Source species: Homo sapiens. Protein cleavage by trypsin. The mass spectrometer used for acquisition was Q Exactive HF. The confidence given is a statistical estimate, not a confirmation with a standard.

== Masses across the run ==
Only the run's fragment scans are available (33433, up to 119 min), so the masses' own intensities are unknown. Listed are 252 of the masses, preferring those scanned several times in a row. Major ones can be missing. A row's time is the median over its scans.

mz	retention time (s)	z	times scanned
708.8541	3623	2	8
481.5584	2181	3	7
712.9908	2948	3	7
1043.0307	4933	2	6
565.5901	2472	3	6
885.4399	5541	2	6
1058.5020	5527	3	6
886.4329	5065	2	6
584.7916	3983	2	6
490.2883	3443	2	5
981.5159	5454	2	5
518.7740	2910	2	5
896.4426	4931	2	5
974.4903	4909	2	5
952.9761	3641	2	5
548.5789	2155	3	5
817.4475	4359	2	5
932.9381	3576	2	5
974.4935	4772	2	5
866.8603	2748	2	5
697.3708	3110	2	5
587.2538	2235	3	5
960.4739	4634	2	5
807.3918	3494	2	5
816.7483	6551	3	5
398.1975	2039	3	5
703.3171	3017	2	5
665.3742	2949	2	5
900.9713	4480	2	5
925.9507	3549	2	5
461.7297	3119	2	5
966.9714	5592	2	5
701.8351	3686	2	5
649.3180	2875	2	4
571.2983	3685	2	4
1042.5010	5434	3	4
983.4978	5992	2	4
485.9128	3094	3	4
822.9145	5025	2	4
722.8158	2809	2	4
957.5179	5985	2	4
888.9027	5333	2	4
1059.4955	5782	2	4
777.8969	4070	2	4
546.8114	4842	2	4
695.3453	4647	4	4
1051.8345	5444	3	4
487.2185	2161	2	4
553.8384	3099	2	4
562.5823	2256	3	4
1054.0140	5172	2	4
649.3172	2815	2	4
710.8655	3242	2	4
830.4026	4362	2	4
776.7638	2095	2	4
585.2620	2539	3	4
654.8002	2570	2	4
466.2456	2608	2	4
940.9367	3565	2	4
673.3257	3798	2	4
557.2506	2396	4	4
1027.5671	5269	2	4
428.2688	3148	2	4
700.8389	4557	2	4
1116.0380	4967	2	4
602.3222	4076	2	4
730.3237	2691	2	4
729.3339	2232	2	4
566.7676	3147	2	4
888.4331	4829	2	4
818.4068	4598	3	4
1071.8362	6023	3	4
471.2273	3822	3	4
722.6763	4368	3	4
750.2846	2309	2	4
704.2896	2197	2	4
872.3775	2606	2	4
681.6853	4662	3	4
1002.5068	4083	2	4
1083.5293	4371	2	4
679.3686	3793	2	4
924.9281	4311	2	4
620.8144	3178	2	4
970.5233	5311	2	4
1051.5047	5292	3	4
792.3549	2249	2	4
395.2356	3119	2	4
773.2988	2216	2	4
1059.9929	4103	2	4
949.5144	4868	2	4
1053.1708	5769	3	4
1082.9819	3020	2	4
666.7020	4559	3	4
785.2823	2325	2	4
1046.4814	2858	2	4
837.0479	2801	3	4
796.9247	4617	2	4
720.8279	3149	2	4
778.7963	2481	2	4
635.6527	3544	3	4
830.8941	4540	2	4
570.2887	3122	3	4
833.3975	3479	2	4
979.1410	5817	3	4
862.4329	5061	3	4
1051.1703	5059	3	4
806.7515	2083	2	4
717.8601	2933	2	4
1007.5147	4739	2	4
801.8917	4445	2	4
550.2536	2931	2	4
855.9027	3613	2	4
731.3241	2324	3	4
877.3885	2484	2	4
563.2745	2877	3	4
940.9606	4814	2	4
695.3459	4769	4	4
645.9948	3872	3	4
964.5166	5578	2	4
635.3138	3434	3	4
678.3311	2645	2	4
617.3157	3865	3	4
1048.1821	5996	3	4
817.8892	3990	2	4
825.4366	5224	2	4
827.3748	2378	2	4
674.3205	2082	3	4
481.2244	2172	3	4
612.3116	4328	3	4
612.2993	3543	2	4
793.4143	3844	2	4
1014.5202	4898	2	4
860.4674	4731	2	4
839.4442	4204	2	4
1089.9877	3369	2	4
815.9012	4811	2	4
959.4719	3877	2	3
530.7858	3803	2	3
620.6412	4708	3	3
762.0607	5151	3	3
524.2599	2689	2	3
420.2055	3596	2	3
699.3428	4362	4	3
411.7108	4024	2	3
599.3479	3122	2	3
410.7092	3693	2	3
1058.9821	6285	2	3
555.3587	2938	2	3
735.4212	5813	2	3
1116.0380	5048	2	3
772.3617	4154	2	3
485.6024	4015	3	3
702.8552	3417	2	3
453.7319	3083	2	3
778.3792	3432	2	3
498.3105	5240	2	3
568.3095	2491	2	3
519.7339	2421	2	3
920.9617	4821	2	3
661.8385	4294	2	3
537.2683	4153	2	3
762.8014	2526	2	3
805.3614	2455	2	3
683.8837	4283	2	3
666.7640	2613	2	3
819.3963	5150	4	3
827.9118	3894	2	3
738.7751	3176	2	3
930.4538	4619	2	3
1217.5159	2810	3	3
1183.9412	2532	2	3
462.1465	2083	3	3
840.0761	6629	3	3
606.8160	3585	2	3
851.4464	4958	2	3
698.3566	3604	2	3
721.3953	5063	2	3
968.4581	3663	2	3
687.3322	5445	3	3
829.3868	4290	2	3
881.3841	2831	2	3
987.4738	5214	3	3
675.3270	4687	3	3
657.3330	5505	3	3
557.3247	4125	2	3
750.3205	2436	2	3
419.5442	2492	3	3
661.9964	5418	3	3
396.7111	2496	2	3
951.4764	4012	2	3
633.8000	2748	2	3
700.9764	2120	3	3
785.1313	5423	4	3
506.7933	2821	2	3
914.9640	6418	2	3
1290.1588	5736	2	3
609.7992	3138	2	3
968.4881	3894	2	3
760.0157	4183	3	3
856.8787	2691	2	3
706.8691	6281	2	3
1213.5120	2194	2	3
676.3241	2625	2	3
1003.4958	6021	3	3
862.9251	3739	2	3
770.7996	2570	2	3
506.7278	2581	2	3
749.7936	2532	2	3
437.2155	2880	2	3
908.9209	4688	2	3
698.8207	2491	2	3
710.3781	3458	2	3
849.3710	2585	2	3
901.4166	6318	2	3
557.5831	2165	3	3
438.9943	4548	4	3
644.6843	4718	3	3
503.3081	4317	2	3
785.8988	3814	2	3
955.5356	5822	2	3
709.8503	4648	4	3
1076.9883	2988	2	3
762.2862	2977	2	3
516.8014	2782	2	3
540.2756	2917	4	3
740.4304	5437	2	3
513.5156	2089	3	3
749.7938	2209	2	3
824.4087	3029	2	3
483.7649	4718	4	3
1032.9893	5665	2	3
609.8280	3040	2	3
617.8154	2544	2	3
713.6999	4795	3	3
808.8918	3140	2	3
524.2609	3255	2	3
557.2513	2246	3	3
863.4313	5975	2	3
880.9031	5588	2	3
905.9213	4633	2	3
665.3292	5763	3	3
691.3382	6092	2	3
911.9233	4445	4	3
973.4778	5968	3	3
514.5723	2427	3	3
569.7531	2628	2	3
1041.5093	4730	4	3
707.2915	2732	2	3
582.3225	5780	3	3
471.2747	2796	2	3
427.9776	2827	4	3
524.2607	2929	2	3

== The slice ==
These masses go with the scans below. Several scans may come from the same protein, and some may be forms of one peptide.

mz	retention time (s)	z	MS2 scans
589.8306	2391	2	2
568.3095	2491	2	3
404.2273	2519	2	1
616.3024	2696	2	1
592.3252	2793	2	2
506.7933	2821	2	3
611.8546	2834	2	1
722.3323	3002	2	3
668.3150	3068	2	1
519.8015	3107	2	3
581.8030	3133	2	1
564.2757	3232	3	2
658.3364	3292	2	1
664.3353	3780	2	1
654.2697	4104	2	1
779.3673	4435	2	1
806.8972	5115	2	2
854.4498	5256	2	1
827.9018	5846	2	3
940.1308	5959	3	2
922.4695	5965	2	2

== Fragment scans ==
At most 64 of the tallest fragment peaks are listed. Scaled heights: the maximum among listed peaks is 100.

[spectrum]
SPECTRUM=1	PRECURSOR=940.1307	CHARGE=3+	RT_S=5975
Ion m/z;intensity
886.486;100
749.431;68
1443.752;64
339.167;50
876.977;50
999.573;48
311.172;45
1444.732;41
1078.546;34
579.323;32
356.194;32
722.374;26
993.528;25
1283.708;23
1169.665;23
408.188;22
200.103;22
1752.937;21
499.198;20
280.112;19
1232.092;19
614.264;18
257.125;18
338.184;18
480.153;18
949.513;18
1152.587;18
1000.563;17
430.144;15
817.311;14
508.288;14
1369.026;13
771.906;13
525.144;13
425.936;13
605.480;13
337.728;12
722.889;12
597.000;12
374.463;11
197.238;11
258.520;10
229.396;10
Annotated peaks:
* 508.29 = y4+
* 579.32 = y5+
* 749.43 = y7+
* 886.49 = y8+
* 999.57 = y9+
* 1169.67 = y11+
* 1283.71 = y12+
* 1443.75 = y13+
* 722.37 = y13++
* 771.91 = y14++
* 1752.94 = y16+
* 876.98 = y16++
* 1078.55 = y21++
* 1232.09 = y23++
* 200.10 = b2+
* 257.13 = b3+
* 356.19 = b4+
* 338.18 = b4-H2O+
* 339.17 = b4-NH3+
* 499.20 = b5-NH3+
* 480.15 = internal-C(cam)FGD
Hits:
1. QAGVC(cam)FGDSGSPLVC(cam)NGLIHGIASFVR | 0.99

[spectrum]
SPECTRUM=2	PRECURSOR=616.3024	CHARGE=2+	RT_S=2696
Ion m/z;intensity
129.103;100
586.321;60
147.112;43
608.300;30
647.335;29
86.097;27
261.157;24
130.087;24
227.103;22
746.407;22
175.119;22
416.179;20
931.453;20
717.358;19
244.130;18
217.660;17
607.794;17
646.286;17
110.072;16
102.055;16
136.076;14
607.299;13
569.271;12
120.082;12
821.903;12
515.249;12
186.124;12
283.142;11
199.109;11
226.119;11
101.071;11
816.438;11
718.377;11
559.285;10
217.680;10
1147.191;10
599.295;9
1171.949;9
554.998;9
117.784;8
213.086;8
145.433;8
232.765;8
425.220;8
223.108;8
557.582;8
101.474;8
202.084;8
Annotated peaks:
* 147.11 = y1+
* 261.16 = y2+
* 586.32 = y5+
* 717.36 = y6+
* 816.44 = y7+
* 931.45 = y8+
* 416.18 = b4+
* 515.25 = b5+
* 646.29 = b6+
* 129.10 = y1-H2O+
* 130.09 = y1-NH3+
* 244.13 = y2-NH3+
* 283.14 = b3-H2O+
* 607.30 = parent-H2O++
* 607.79 = parent-NH3++
* 102.06 = immonium E
Hits:
1. DGKDVMPEVNK | 0.99

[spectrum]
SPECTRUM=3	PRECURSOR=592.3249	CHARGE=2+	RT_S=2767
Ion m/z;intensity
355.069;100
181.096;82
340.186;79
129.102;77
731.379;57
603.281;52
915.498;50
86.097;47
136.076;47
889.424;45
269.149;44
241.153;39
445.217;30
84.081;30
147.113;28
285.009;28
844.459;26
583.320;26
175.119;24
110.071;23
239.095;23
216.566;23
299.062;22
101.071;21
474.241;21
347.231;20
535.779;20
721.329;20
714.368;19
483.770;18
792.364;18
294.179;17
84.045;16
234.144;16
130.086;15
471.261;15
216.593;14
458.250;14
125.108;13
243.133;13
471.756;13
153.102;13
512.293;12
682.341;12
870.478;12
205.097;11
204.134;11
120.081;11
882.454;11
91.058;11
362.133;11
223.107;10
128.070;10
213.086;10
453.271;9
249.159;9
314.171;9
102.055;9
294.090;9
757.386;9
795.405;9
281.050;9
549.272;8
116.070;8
Annotated peaks:
* 175.12 = y1+
* 474.24 = y5+
* 603.28 = y6+
* 731.38 = y7+
* 844.46 = y8+
* 915.50 = y9+
* 458.25 = y9++
* 269.15 = b2+
* 340.19 = b3+
* 453.27 = b4+
* 241.15 = a2+
* 583.32 = parent-H2O++
* 314.17 = internal-EAL
* 84.05 = immonium E-H2O
* 84.08 = immonium K-NH3
* 86.10 = immonium L/I
* 102.06 = immonium E
Hits:
1. (+26)-LEALKENGGAR | 0.50

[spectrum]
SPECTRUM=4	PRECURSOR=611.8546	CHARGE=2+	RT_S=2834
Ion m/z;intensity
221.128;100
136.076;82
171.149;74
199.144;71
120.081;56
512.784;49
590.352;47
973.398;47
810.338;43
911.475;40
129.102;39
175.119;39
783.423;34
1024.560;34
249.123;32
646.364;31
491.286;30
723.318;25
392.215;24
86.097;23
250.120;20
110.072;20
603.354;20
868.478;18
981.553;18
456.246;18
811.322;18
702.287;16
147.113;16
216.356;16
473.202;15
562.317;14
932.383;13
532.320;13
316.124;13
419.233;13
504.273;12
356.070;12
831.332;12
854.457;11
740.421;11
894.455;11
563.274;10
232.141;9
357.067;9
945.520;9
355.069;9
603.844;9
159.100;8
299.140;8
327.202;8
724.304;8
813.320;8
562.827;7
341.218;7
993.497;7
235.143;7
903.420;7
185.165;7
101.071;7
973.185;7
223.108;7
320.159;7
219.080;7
Annotated peaks:
* 175.12 = y1+
* 419.23 = y3+
* 532.32 = y4+
* 646.36 = y5+
* 783.42 = y6+
* 392.22 = y6++
* 854.46 = y7+
* 911.48 = y8+
* 456.25 = y8++
* 1024.56 = y9+
* 512.78 = y9++
* 562.32 = y10++
* 199.14 = b2+
* 894.46 = y8-NH3+
* 504.27 = y9-NH3++
* 171.15 = a2+
* 341.22 = internal-VLGA
* 86.10 = immonium L/I
* 110.07 = immonium H
Hits:
1. VVLGAHNLSR(cit)R | 0.90

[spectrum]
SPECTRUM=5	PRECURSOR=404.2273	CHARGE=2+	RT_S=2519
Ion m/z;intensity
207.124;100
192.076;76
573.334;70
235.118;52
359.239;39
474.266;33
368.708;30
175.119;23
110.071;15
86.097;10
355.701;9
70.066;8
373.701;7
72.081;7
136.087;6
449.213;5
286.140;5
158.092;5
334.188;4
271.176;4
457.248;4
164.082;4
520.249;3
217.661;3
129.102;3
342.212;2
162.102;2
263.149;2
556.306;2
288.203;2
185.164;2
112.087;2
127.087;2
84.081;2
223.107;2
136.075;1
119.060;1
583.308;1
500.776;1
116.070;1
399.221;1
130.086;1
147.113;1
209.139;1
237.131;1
Annotated peaks:
* 175.12 = y1+
* 288.20 = y2+
* 359.24 = y3+
* 474.27 = y4+
* 573.33 = y5+
* 355.70 = y6++
* 235.12 = b2+
* 334.19 = b3+
* 449.21 = b4+
* 520.25 = b5+
* 158.09 = y1-NH3+
* 271.18 = y2-NH3+
* 342.21 = y3-NH3+
* 556.31 = y5-NH3+
* 70.07 = a1+
* 207.12 = a2+
* 286.14 = internal-VDA
* 399.22 = internal-VDAL
* 72.08 = immonium V
* 86.10 = immonium L/I
* 110.07 = immonium H
* 112.09 = immonium R-NH3
Hits:
1. (+26)-AHVDALR | 0.85

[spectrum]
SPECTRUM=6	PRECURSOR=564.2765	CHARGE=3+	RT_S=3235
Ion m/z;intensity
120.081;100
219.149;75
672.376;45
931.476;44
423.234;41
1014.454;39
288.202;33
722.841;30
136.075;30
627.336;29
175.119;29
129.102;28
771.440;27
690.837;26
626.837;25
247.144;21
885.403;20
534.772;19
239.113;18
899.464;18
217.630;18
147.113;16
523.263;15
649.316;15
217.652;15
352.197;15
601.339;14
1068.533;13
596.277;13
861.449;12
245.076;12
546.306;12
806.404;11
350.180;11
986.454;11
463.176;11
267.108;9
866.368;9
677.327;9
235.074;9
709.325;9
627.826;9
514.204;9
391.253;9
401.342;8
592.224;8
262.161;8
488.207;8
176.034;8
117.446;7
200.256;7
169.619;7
Annotated peaks:
* 175.12 = y1+
* 601.34 = y5+
* 672.38 = y6+
* 771.44 = y7+
* 931.48 = y8+
* 1068.53 = y9+
* 534.77 = y9++
* 649.32 = y12++
* 722.84 = y13++
* 247.14 = b2+
* 709.33 = b13++
* 690.84 = y13-CH4SO++
* 219.15 = a2+
* 235.07 = internal-M(ox)S
* 120.08 = immonium F
Hits:
1. FVM(ox)SAAHC(cam)VANVNVR | 0.99

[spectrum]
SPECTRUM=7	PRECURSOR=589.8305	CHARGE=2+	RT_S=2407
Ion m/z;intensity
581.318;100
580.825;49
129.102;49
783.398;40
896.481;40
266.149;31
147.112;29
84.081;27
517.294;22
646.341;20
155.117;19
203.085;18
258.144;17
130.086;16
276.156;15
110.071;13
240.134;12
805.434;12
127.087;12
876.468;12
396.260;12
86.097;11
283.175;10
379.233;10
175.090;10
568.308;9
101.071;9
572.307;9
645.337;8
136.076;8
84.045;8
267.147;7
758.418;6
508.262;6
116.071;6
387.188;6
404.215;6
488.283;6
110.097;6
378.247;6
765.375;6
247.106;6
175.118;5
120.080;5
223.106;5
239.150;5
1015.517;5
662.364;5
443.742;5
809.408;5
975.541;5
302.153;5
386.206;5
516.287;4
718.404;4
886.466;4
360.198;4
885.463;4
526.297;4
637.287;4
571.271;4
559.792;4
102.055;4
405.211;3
Annotated peaks:
* 147.11 = y1+
* 276.16 = y2+
* 404.22 = y3+
* 517.29 = y4+
* 646.34 = y5+
* 783.40 = y6+
* 896.48 = y7+
* 283.18 = b2+
* 396.26 = b3+
* 662.36 = b5+
* 129.10 = y1-H2O+
* 130.09 = y1-NH3+
* 258.14 = y2-H2O+
* 386.21 = y3-H2O+
* 387.19 = y3-NH3+
* 765.38 = y6-H2O+
* 266.15 = b2-NH3+
* 378.25 = b3-H2O+
* 379.23 = b3-NH3+
* 516.29 = b4-NH3+
* 645.34 = b5-NH3+
* 758.42 = b6-NH3+
* 886.47 = b7-NH3+
* 443.74 = b7-NH3++
* 1015.52 = b8-NH3+
* 508.26 = b8-NH3++
* 127.09 = a1+
* 580.83 = parent-H2O++
* 581.32 = parent-NH3++
* 84.05 = immonium E-H2O
* 84.08 = immonium K-NH3
* 86.10 = immonium L/I
* 101.07 = immonium Q
* 102.06 = immonium E
* 110.07 = immonium H
Hits:
1. (+26)-QKLHELQEK | 0.50

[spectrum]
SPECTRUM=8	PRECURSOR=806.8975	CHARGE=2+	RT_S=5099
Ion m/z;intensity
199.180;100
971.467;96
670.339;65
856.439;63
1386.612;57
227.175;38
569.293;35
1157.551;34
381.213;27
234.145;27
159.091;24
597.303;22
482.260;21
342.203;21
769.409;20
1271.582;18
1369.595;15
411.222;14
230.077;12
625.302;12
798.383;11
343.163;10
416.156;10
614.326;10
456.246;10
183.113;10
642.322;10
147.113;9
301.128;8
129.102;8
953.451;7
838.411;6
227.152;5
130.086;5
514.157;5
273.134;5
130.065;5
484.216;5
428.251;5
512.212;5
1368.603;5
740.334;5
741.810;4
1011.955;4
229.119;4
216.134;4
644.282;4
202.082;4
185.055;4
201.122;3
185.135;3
Annotated peaks:
* 147.11 = y1+
* 234.15 = y2+
* 381.21 = y3+
* 482.26 = y4+
* 569.29 = y5+
* 670.34 = y6+
* 769.41 = y7+
* 856.44 = y8+
* 971.47 = y9+
* 1157.55 = y10+
* 1271.58 = y11+
* 1386.61 = y12+
* 227.18 = b2+
* 342.20 = b3+
* 456.25 = b4+
* 642.32 = b5+
* 129.10 = y1-H2O+
* 130.09 = y1-NH3+
* 216.13 = y2-H2O+
* 953.45 = y9-H2O+
* 1368.60 = y12-H2O+
* 1369.60 = y12-NH3+
* 625.30 = b5-NH3+
* 199.18 = a2+
* 428.25 = a4+
* 614.33 = a5+
* 798.38 = parent-NH3++
* 183.11 = internal-VT-H2O
* 201.12 = internal-VT
* 202.08 = internal-DN-CO
* 229.12 = internal-LD
* 230.08 = internal-DN
* 273.13 = internal-NW-CO
* 301.13 = internal-NW
* 343.16 = internal-LDN
* 416.16 = internal-DNW
* 159.09 = immonium W
Hits:
1. LLDNWDSVTSTFSK | 0.99

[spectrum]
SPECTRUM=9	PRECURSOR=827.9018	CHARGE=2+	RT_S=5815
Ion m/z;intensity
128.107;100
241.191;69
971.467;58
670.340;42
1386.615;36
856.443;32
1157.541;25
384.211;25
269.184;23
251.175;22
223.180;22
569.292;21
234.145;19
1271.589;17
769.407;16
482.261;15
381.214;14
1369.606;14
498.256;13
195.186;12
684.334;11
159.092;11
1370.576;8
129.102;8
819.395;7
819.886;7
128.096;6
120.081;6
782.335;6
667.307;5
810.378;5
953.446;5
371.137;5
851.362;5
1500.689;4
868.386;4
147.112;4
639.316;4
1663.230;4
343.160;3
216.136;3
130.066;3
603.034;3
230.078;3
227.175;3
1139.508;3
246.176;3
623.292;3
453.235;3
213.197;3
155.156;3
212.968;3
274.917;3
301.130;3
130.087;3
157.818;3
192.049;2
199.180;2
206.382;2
Annotated peaks:
* 147.11 = y1+
* 234.15 = y2+
* 381.21 = y3+
* 482.26 = y4+
* 569.29 = y5+
* 670.34 = y6+
* 769.41 = y7+
* 856.44 = y8+
* 971.47 = y9+
* 1157.54 = y10+
* 1271.59 = y11+
* 1386.62 = y12+
* 269.18 = b2+
* 384.21 = b3+
* 498.26 = b4+
* 684.33 = b5+
* 129.10 = y1-H2O+
* 130.09 = y1-NH3+
* 216.14 = y2-H2O+
* 251.18 = b2-H2O+
* 667.31 = b5-NH3+
* 782.34 = b6-NH3+
* 868.39 = b7-H2O+
* 128.11 = a1+
* 241.19 = a2+
* 819.40 = parent-NH3++
* 230.08 = internal-DN
* 301.13 = internal-NW
* 343.16 = internal-LDN
* 120.08 = immonium F
* 159.09 = immonium W
Hits:
1. (ac)-LLDNWDSVTSTFSK | 0.45

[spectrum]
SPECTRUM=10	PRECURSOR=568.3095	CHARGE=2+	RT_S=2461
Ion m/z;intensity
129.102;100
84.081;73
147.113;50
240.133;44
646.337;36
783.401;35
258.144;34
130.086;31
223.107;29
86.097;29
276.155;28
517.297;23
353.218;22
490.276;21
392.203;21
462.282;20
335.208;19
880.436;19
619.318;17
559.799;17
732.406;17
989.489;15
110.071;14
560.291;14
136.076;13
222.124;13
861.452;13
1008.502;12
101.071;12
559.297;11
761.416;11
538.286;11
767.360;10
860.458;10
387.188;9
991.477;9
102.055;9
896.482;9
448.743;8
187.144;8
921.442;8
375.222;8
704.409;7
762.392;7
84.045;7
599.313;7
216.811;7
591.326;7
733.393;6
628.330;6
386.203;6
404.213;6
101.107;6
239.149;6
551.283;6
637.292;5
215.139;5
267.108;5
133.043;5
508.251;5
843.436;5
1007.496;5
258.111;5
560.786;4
Annotated peaks:
* 147.11 = y1+
* 276.16 = y2+
* 404.21 = y3+
* 517.30 = y4+
* 646.34 = y5+
* 783.40 = y6+
* 392.20 = y6++
* 896.48 = y7+
* 448.74 = y7++
* 240.13 = b2+
* 353.22 = b3+
* 490.28 = b4+
* 619.32 = b5+
* 732.41 = b6+
* 860.46 = b7+
* 129.10 = y1-H2O+
* 130.09 = y1-NH3+
* 258.14 = y2-H2O+
* 386.20 = y3-H2O+
* 387.19 = y3-NH3+
* 628.33 = y5-H2O+
* 222.12 = b2-H2O+
* 223.11 = b2-NH3+
* 335.21 = b3-H2O+
* 843.44 = b7-NH3+
* 84.05 = a1+
* 462.28 = a4+
* 591.33 = a5+
* 704.41 = a6+
* 559.30 = parent-H2O++
* 559.80 = parent-NH3++
* 267.11 = internal-HE
* 508.25 = internal-HELQ
* 84.08 = immonium K-NH3
* 86.10 = immonium L/I
* 101.07 = immonium Q
* 101.11 = immonium K
* 102.06 = immonium E
* 110.07 = immonium H
Hits:
1. (pyro)-QKLHELQEK | 0.99
Looks chimeric with: KQINDYVEK (2+, m/z 568.80): y3+ 375.22, y4+ 538.29, b5+ 599.31, y6+ 767.36, y7+ 880.44, y8+ 1008.50

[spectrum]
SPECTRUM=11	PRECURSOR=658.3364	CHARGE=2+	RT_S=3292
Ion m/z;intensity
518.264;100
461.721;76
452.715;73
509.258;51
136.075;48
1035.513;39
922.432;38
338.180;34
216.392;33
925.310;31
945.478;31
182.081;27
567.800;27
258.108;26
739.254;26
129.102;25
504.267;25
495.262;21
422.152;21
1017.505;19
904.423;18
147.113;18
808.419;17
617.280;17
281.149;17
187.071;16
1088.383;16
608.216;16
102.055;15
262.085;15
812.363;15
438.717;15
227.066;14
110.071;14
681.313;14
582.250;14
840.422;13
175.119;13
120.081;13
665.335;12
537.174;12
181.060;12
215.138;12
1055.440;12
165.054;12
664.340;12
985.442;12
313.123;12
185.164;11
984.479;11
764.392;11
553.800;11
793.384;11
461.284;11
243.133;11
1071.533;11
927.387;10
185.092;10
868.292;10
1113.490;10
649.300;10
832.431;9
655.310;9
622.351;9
Annotated peaks:
* 182.08 = y1+
* 281.15 = y2+
* 808.42 = y6+
* 945.48 = y7+
* 187.07 = b2+
* 258.11 = b3+
* 922.43 = b8+
* 461.72 = b8++
* 1035.51 = b9+
* 518.26 = b9++
* 567.80 = b10++
* 904.42 = b8-H2O+
* 452.72 = b8-H2O++
* 1017.51 = b9-H2O+
* 509.26 = b9-H2O++
* 102.06 = a1+
* 215.14 = internal-EL-CO
* 243.13 = internal-EL
* 110.07 = immonium H
* 136.08 = immonium Y
Hits:
1. EGAIHREELVY | 0.99

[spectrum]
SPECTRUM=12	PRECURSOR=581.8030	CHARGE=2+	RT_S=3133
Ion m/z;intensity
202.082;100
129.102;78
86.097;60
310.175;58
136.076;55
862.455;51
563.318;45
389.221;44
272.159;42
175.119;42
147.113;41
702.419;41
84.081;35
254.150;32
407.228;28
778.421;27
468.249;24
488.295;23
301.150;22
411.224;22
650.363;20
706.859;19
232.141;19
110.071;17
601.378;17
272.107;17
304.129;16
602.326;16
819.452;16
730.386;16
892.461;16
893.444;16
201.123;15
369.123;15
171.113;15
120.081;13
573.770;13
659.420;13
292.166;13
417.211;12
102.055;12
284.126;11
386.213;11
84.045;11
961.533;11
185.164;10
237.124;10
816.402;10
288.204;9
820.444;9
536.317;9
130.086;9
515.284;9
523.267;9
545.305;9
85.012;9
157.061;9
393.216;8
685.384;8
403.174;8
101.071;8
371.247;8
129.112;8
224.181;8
Annotated peaks:
* 175.12 = y1+
* 232.14 = y2+
* 389.22 = y3+
* 488.30 = y4+
* 601.38 = y5+
* 702.42 = y6+
* 862.46 = y7+
* 961.53 = y8+
* 202.08 = b2+
* 301.15 = b3+
* 284.13 = b3-NH3+
* 86.10 = immonium L/I
* 129.11 = immonium R
Hits:
1. SNVC(cam)TLVR(cit)GR | 0.90

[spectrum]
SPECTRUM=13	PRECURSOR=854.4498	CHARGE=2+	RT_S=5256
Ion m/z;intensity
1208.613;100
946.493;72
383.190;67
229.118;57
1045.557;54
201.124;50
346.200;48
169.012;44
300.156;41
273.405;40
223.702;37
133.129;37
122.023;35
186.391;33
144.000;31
Annotated peaks:
* 946.49 = y8+
* 1045.56 = y9+
* 1208.61 = y10+
* 229.12 = b2+
* 300.16 = b3+
* 383.19 = b4-H2O+
* 201.12 = a2+
Hits:
1. DLATVYVDVLK(cam)DSGR | 0.25
2. DLATVYVD(cam)VLKDSGR | 0.05
3. DLATVYVDVLKD(cam)SGR | 0.05
These differ only in where the modification sits.

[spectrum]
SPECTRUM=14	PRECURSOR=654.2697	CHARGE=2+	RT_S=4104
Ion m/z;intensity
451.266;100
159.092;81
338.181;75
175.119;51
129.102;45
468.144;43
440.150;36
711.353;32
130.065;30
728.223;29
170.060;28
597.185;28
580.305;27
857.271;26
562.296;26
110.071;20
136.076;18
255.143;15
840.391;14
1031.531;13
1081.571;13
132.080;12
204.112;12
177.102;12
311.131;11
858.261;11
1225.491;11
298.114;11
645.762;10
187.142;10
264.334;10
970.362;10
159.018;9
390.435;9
Annotated peaks:
* 175.12 = y1+
* 338.18 = y2+
* 451.27 = y3+
* 580.31 = y4+
* 711.35 = y5+
* 840.39 = y6+
* 468.14 = b3+
* 597.19 = b4+
* 728.22 = b5+
* 857.27 = b6+
* 970.36 = b7+
* 562.30 = y4-H2O+
* 298.11 = b2-NH3+
* 440.15 = a3+
* 645.76 = parent-NH3++
* 136.08 = immonium Y
* 159.09 = immonium W
Hits:
1. WQEEMELYR with an aluminium ion in place of three protons (+23.958 Da) (unlocalised) | 0.90

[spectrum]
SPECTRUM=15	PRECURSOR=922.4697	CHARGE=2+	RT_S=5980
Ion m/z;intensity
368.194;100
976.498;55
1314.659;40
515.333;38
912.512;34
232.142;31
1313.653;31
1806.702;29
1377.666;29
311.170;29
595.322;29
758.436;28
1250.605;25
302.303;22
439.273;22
Annotated peaks:
* 232.14 = y2+
* 515.33 = y5+
* 758.44 = y7+
* 976.50 = y9+
* 1377.67 = y12+
* 311.17 = b3+
* 368.19 = b4+
* 595.32 = b6+
* 912.51 = y9-CH4SO+
Hits:
1. (+26)-LGNGVQC(cam)LAM(ox)GWGLLGR | 0.90

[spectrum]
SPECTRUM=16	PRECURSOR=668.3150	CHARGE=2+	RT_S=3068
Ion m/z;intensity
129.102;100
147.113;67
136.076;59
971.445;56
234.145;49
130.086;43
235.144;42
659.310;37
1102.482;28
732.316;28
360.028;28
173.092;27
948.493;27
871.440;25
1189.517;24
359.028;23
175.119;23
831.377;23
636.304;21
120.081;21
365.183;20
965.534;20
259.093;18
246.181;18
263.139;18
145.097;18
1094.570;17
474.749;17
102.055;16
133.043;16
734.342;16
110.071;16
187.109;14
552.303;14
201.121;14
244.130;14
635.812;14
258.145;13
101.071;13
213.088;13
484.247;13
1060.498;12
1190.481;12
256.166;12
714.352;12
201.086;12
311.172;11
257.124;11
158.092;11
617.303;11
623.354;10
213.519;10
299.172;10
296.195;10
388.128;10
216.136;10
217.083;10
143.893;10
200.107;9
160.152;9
Annotated peaks:
* 147.11 = y1+
* 234.15 = y2+
* 365.18 = y3+
* 948.49 = y8+
* 474.75 = y8++
* 259.09 = b2+
* 971.45 = b8+
* 1102.48 = b9+
* 1189.52 = b10+
* 129.10 = y1-H2O+
* 130.09 = y1-NH3+
* 216.14 = y2-H2O+
* 1060.50 = y9-NH3+
* 102.06 = a1+
* 659.31 = parent-H2O++
* 101.07 = immonium Q
Hits:
1. ET(fo)EGLRQEMSK | 0.60
2. (fo)-ETEGLRQEMSK | 0.25
These differ only in where the modification sits.

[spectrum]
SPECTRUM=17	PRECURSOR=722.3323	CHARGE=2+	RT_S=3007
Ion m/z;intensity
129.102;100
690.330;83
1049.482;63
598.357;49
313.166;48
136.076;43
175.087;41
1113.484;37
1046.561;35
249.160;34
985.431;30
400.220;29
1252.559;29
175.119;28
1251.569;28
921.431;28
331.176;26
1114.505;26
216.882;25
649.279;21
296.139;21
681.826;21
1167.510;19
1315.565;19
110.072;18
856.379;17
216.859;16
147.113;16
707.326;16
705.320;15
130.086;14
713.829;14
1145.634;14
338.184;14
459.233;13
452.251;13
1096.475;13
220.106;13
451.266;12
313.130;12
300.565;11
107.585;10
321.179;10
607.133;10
Compared with scan 14, this peptide measures about 136.13 Da heavier. Recurring here: scan 14's y1+, y2+ and y3+.
Annotated peaks:
* 175.12 = y1+
* 338.18 = y2+
* 451.27 = y3+
* 856.38 = y6+
* 985.43 = y7+
* 1113.48 = y8+
* 1315.57 = y9+
* 331.18 = b2+
* 459.23 = b3+
* 921.43 = y7-CH4SO+
* 1251.57 = y9-CH4SO+
* 649.28 = y9-H2O++
* 313.17 = b2-H2O+
* 690.33 = parent-CH4SO++
* 136.08 = immonium Y
Hits:
1. KW(ox)QEEM(ox)ELYR | 0.90

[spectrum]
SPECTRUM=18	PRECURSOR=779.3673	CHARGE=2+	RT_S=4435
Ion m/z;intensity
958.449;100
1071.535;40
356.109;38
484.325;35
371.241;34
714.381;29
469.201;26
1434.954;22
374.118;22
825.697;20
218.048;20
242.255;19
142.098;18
Annotated peaks:
* 371.24 = y3+
* 484.33 = y4+
* 714.38 = y6+
* 958.45 = y8+
* 1071.54 = y9+
* 374.12 = b3+
* 356.11 = b3-H2O+
Hits:
1. EEDLIDEDDIPVR | 0.99

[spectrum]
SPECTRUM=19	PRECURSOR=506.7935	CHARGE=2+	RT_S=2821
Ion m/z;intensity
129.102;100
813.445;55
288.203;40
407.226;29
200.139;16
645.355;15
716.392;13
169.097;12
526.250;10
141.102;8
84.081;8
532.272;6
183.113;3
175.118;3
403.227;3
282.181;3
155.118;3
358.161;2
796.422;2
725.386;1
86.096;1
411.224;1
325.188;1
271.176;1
Annotated peaks:
* 175.12 = y1+
* 288.20 = y2+
* 403.23 = y3+
* 532.27 = y4+
* 645.36 = y5+
* 716.39 = y6+
* 813.45 = y7+
* 407.23 = y7++
* 200.14 = b2+
* 725.39 = b7+
* 271.18 = y2-NH3+
* 796.42 = y7-NH3+
* 183.11 = b2-NH3+
* 411.22 = b8-NH3++
* 141.10 = internal-PA-CO
* 169.10 = internal-PA
* 282.18 = internal-PAL
* 358.16 = internal-LED
* 526.25 = internal-PALED
* 84.08 = immonium K-NH3
* 86.10 = immonium L/I
Hits:
1. AKPALEDLR | 0.99

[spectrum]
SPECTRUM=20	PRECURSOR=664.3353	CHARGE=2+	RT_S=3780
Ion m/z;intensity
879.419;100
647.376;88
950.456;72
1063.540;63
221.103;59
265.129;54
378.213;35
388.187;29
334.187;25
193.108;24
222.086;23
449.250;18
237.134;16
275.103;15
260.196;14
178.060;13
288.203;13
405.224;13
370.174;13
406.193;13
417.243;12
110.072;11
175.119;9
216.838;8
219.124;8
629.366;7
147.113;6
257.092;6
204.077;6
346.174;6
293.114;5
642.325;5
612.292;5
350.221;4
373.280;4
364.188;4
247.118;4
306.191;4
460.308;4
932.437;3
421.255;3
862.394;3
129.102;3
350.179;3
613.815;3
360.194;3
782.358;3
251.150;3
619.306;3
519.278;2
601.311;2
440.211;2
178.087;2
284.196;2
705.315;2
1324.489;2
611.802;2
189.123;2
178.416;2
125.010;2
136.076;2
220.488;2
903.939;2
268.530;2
Annotated peaks:
* 175.12 = y1+
* 288.20 = y2+
* 417.24 = y3+
* 619.31 = y5+
* 879.42 = y7+
* 440.21 = y7++
* 950.46 = y8+
* 1063.54 = y9+
* 265.13 = b2+
* 378.21 = b3+
* 449.25 = b4+
* 862.39 = y7-NH3+
* 932.44 = y8-H2O+
* 247.12 = b2-H2O+
* 237.13 = a2+
* 350.22 = a3+
* 421.26 = a4+
* 251.15 = internal-HL
* 110.07 = immonium H
* 136.08 = immonium Y
Hits:
1. (+26)-THLAPYSDELR | 0.75

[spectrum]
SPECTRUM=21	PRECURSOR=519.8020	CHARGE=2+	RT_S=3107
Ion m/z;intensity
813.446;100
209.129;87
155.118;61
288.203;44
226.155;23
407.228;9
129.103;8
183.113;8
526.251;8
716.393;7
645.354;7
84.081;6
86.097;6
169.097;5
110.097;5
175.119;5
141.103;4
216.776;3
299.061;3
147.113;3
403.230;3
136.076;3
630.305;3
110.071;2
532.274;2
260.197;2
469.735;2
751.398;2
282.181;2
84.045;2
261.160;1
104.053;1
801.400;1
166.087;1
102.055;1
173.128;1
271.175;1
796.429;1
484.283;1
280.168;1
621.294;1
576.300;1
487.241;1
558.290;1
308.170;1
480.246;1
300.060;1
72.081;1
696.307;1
Against scan 19, this peptide measures about 26.02 Da heavier. Recurring here: that scan's y1+, y2+, y3+, y4+, y5+, y6+, y7+ and y7++. Moved by the same mass: that scan's b2+ to 226.16, b7+ to 751.40.
Annotated peaks:
* 175.12 = y1+
* 288.20 = y2+
* 403.23 = y3+
* 532.27 = y4+
* 645.35 = y5+
* 716.39 = y6+
* 813.45 = y7+
* 407.23 = y7++
* 226.16 = b2+
* 751.40 = b7+
* 271.18 = y2-NH3+
* 209.13 = b2-NH3+
* 141.10 = internal-PA-CO
* 169.10 = internal-PA
* 282.18 = internal-PAL
* 526.25 = internal-PALED
* 84.05 = immonium E-H2O
* 84.08 = immonium K-NH3
* 86.10 = immonium L/I
* 102.06 = immonium E
Hits:
1. (+26)-AKPALEDLR | 0.60

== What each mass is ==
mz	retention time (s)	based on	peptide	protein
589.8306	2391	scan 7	(+26)-QKLHELQEK (only a guess)	APOA1, if the peptide is right
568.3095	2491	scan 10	(pyro)-QKLHELQEK	APOA1
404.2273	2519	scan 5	(+26)-AHVDALR	APOA1
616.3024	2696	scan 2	DGKDVMPEVNK	GPI
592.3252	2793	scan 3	(+26)-LEALKENGGAR (uncertain)	APOA1, if the peptide is right
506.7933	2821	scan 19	AKPALEDLR	APOA1
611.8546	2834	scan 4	VVLGAHNLSR(cit)R	ELANE
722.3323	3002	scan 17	KW(ox)QEEM(ox)ELYR	APOA1
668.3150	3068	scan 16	ET(fo)EGLRQEMSK (site uncertain)	APOA1
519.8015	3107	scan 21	(+26)-AKPALEDLR (uncertain)	APOA1, if the peptide is right
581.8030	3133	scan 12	SNVC(cam)TLVR(cit)GR	ELANE
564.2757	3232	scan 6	FVM(ox)SAAHC(cam)VANVNVR	ELANE
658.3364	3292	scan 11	EGAIHREELVY	C4A (or a close relative)
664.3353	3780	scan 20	(+26)-THLAPYSDELR (uncertain)	APOA1, if the peptide is right
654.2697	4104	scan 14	WQEEMELYR plus an aluminium ion in place of three protons (+23.958 Da), site not determined	APOA1
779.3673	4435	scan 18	EEDLIDEDDIPVR	C4A (or a close relative)
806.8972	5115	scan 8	LLDNWDSVTSTFSK	APOA1
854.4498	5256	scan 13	DLATVYVDVLK(cam)DSGR (only a guess)	APOA1, if the peptide is right
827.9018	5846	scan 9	(ac)-LLDNWDSVTSTFSK (only a guess)	APOA1, if the peptide is right
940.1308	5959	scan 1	QAGVC(cam)FGDSGSPLVC(cam)NGLIHGIASFVR	ELANE
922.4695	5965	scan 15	(+26)-LGNGVQC(cam)LAM(ox)GWGLLGR	ELANE

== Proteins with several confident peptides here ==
- Scans 1, 4, 6, 12 and 15: 5 peptides of Neutrophil elastase (ELANE, P08246). These scans cover residues 64-78, 82-92, 145-161 and 184-220 of its 267 residues.
- Scans 5, 8, 10, 14, 16, 17 and 19: 7 peptides of Apolipoprotein A-I (APOA1, P02647). These scans cover residues 70-83, 102-112, 131-140, 156-164, 178-184 and 231-239 of its 267 residues. Scans 3, 7, 9, 13, 20 and 21 may belong here too.
- Scans 11 and 18: 2 peptides of Complement C4-A (C4A, P0C0L4). These scans cover residues 763-775 and 936-946 of its 1744 residues. Each could also come from a close relative.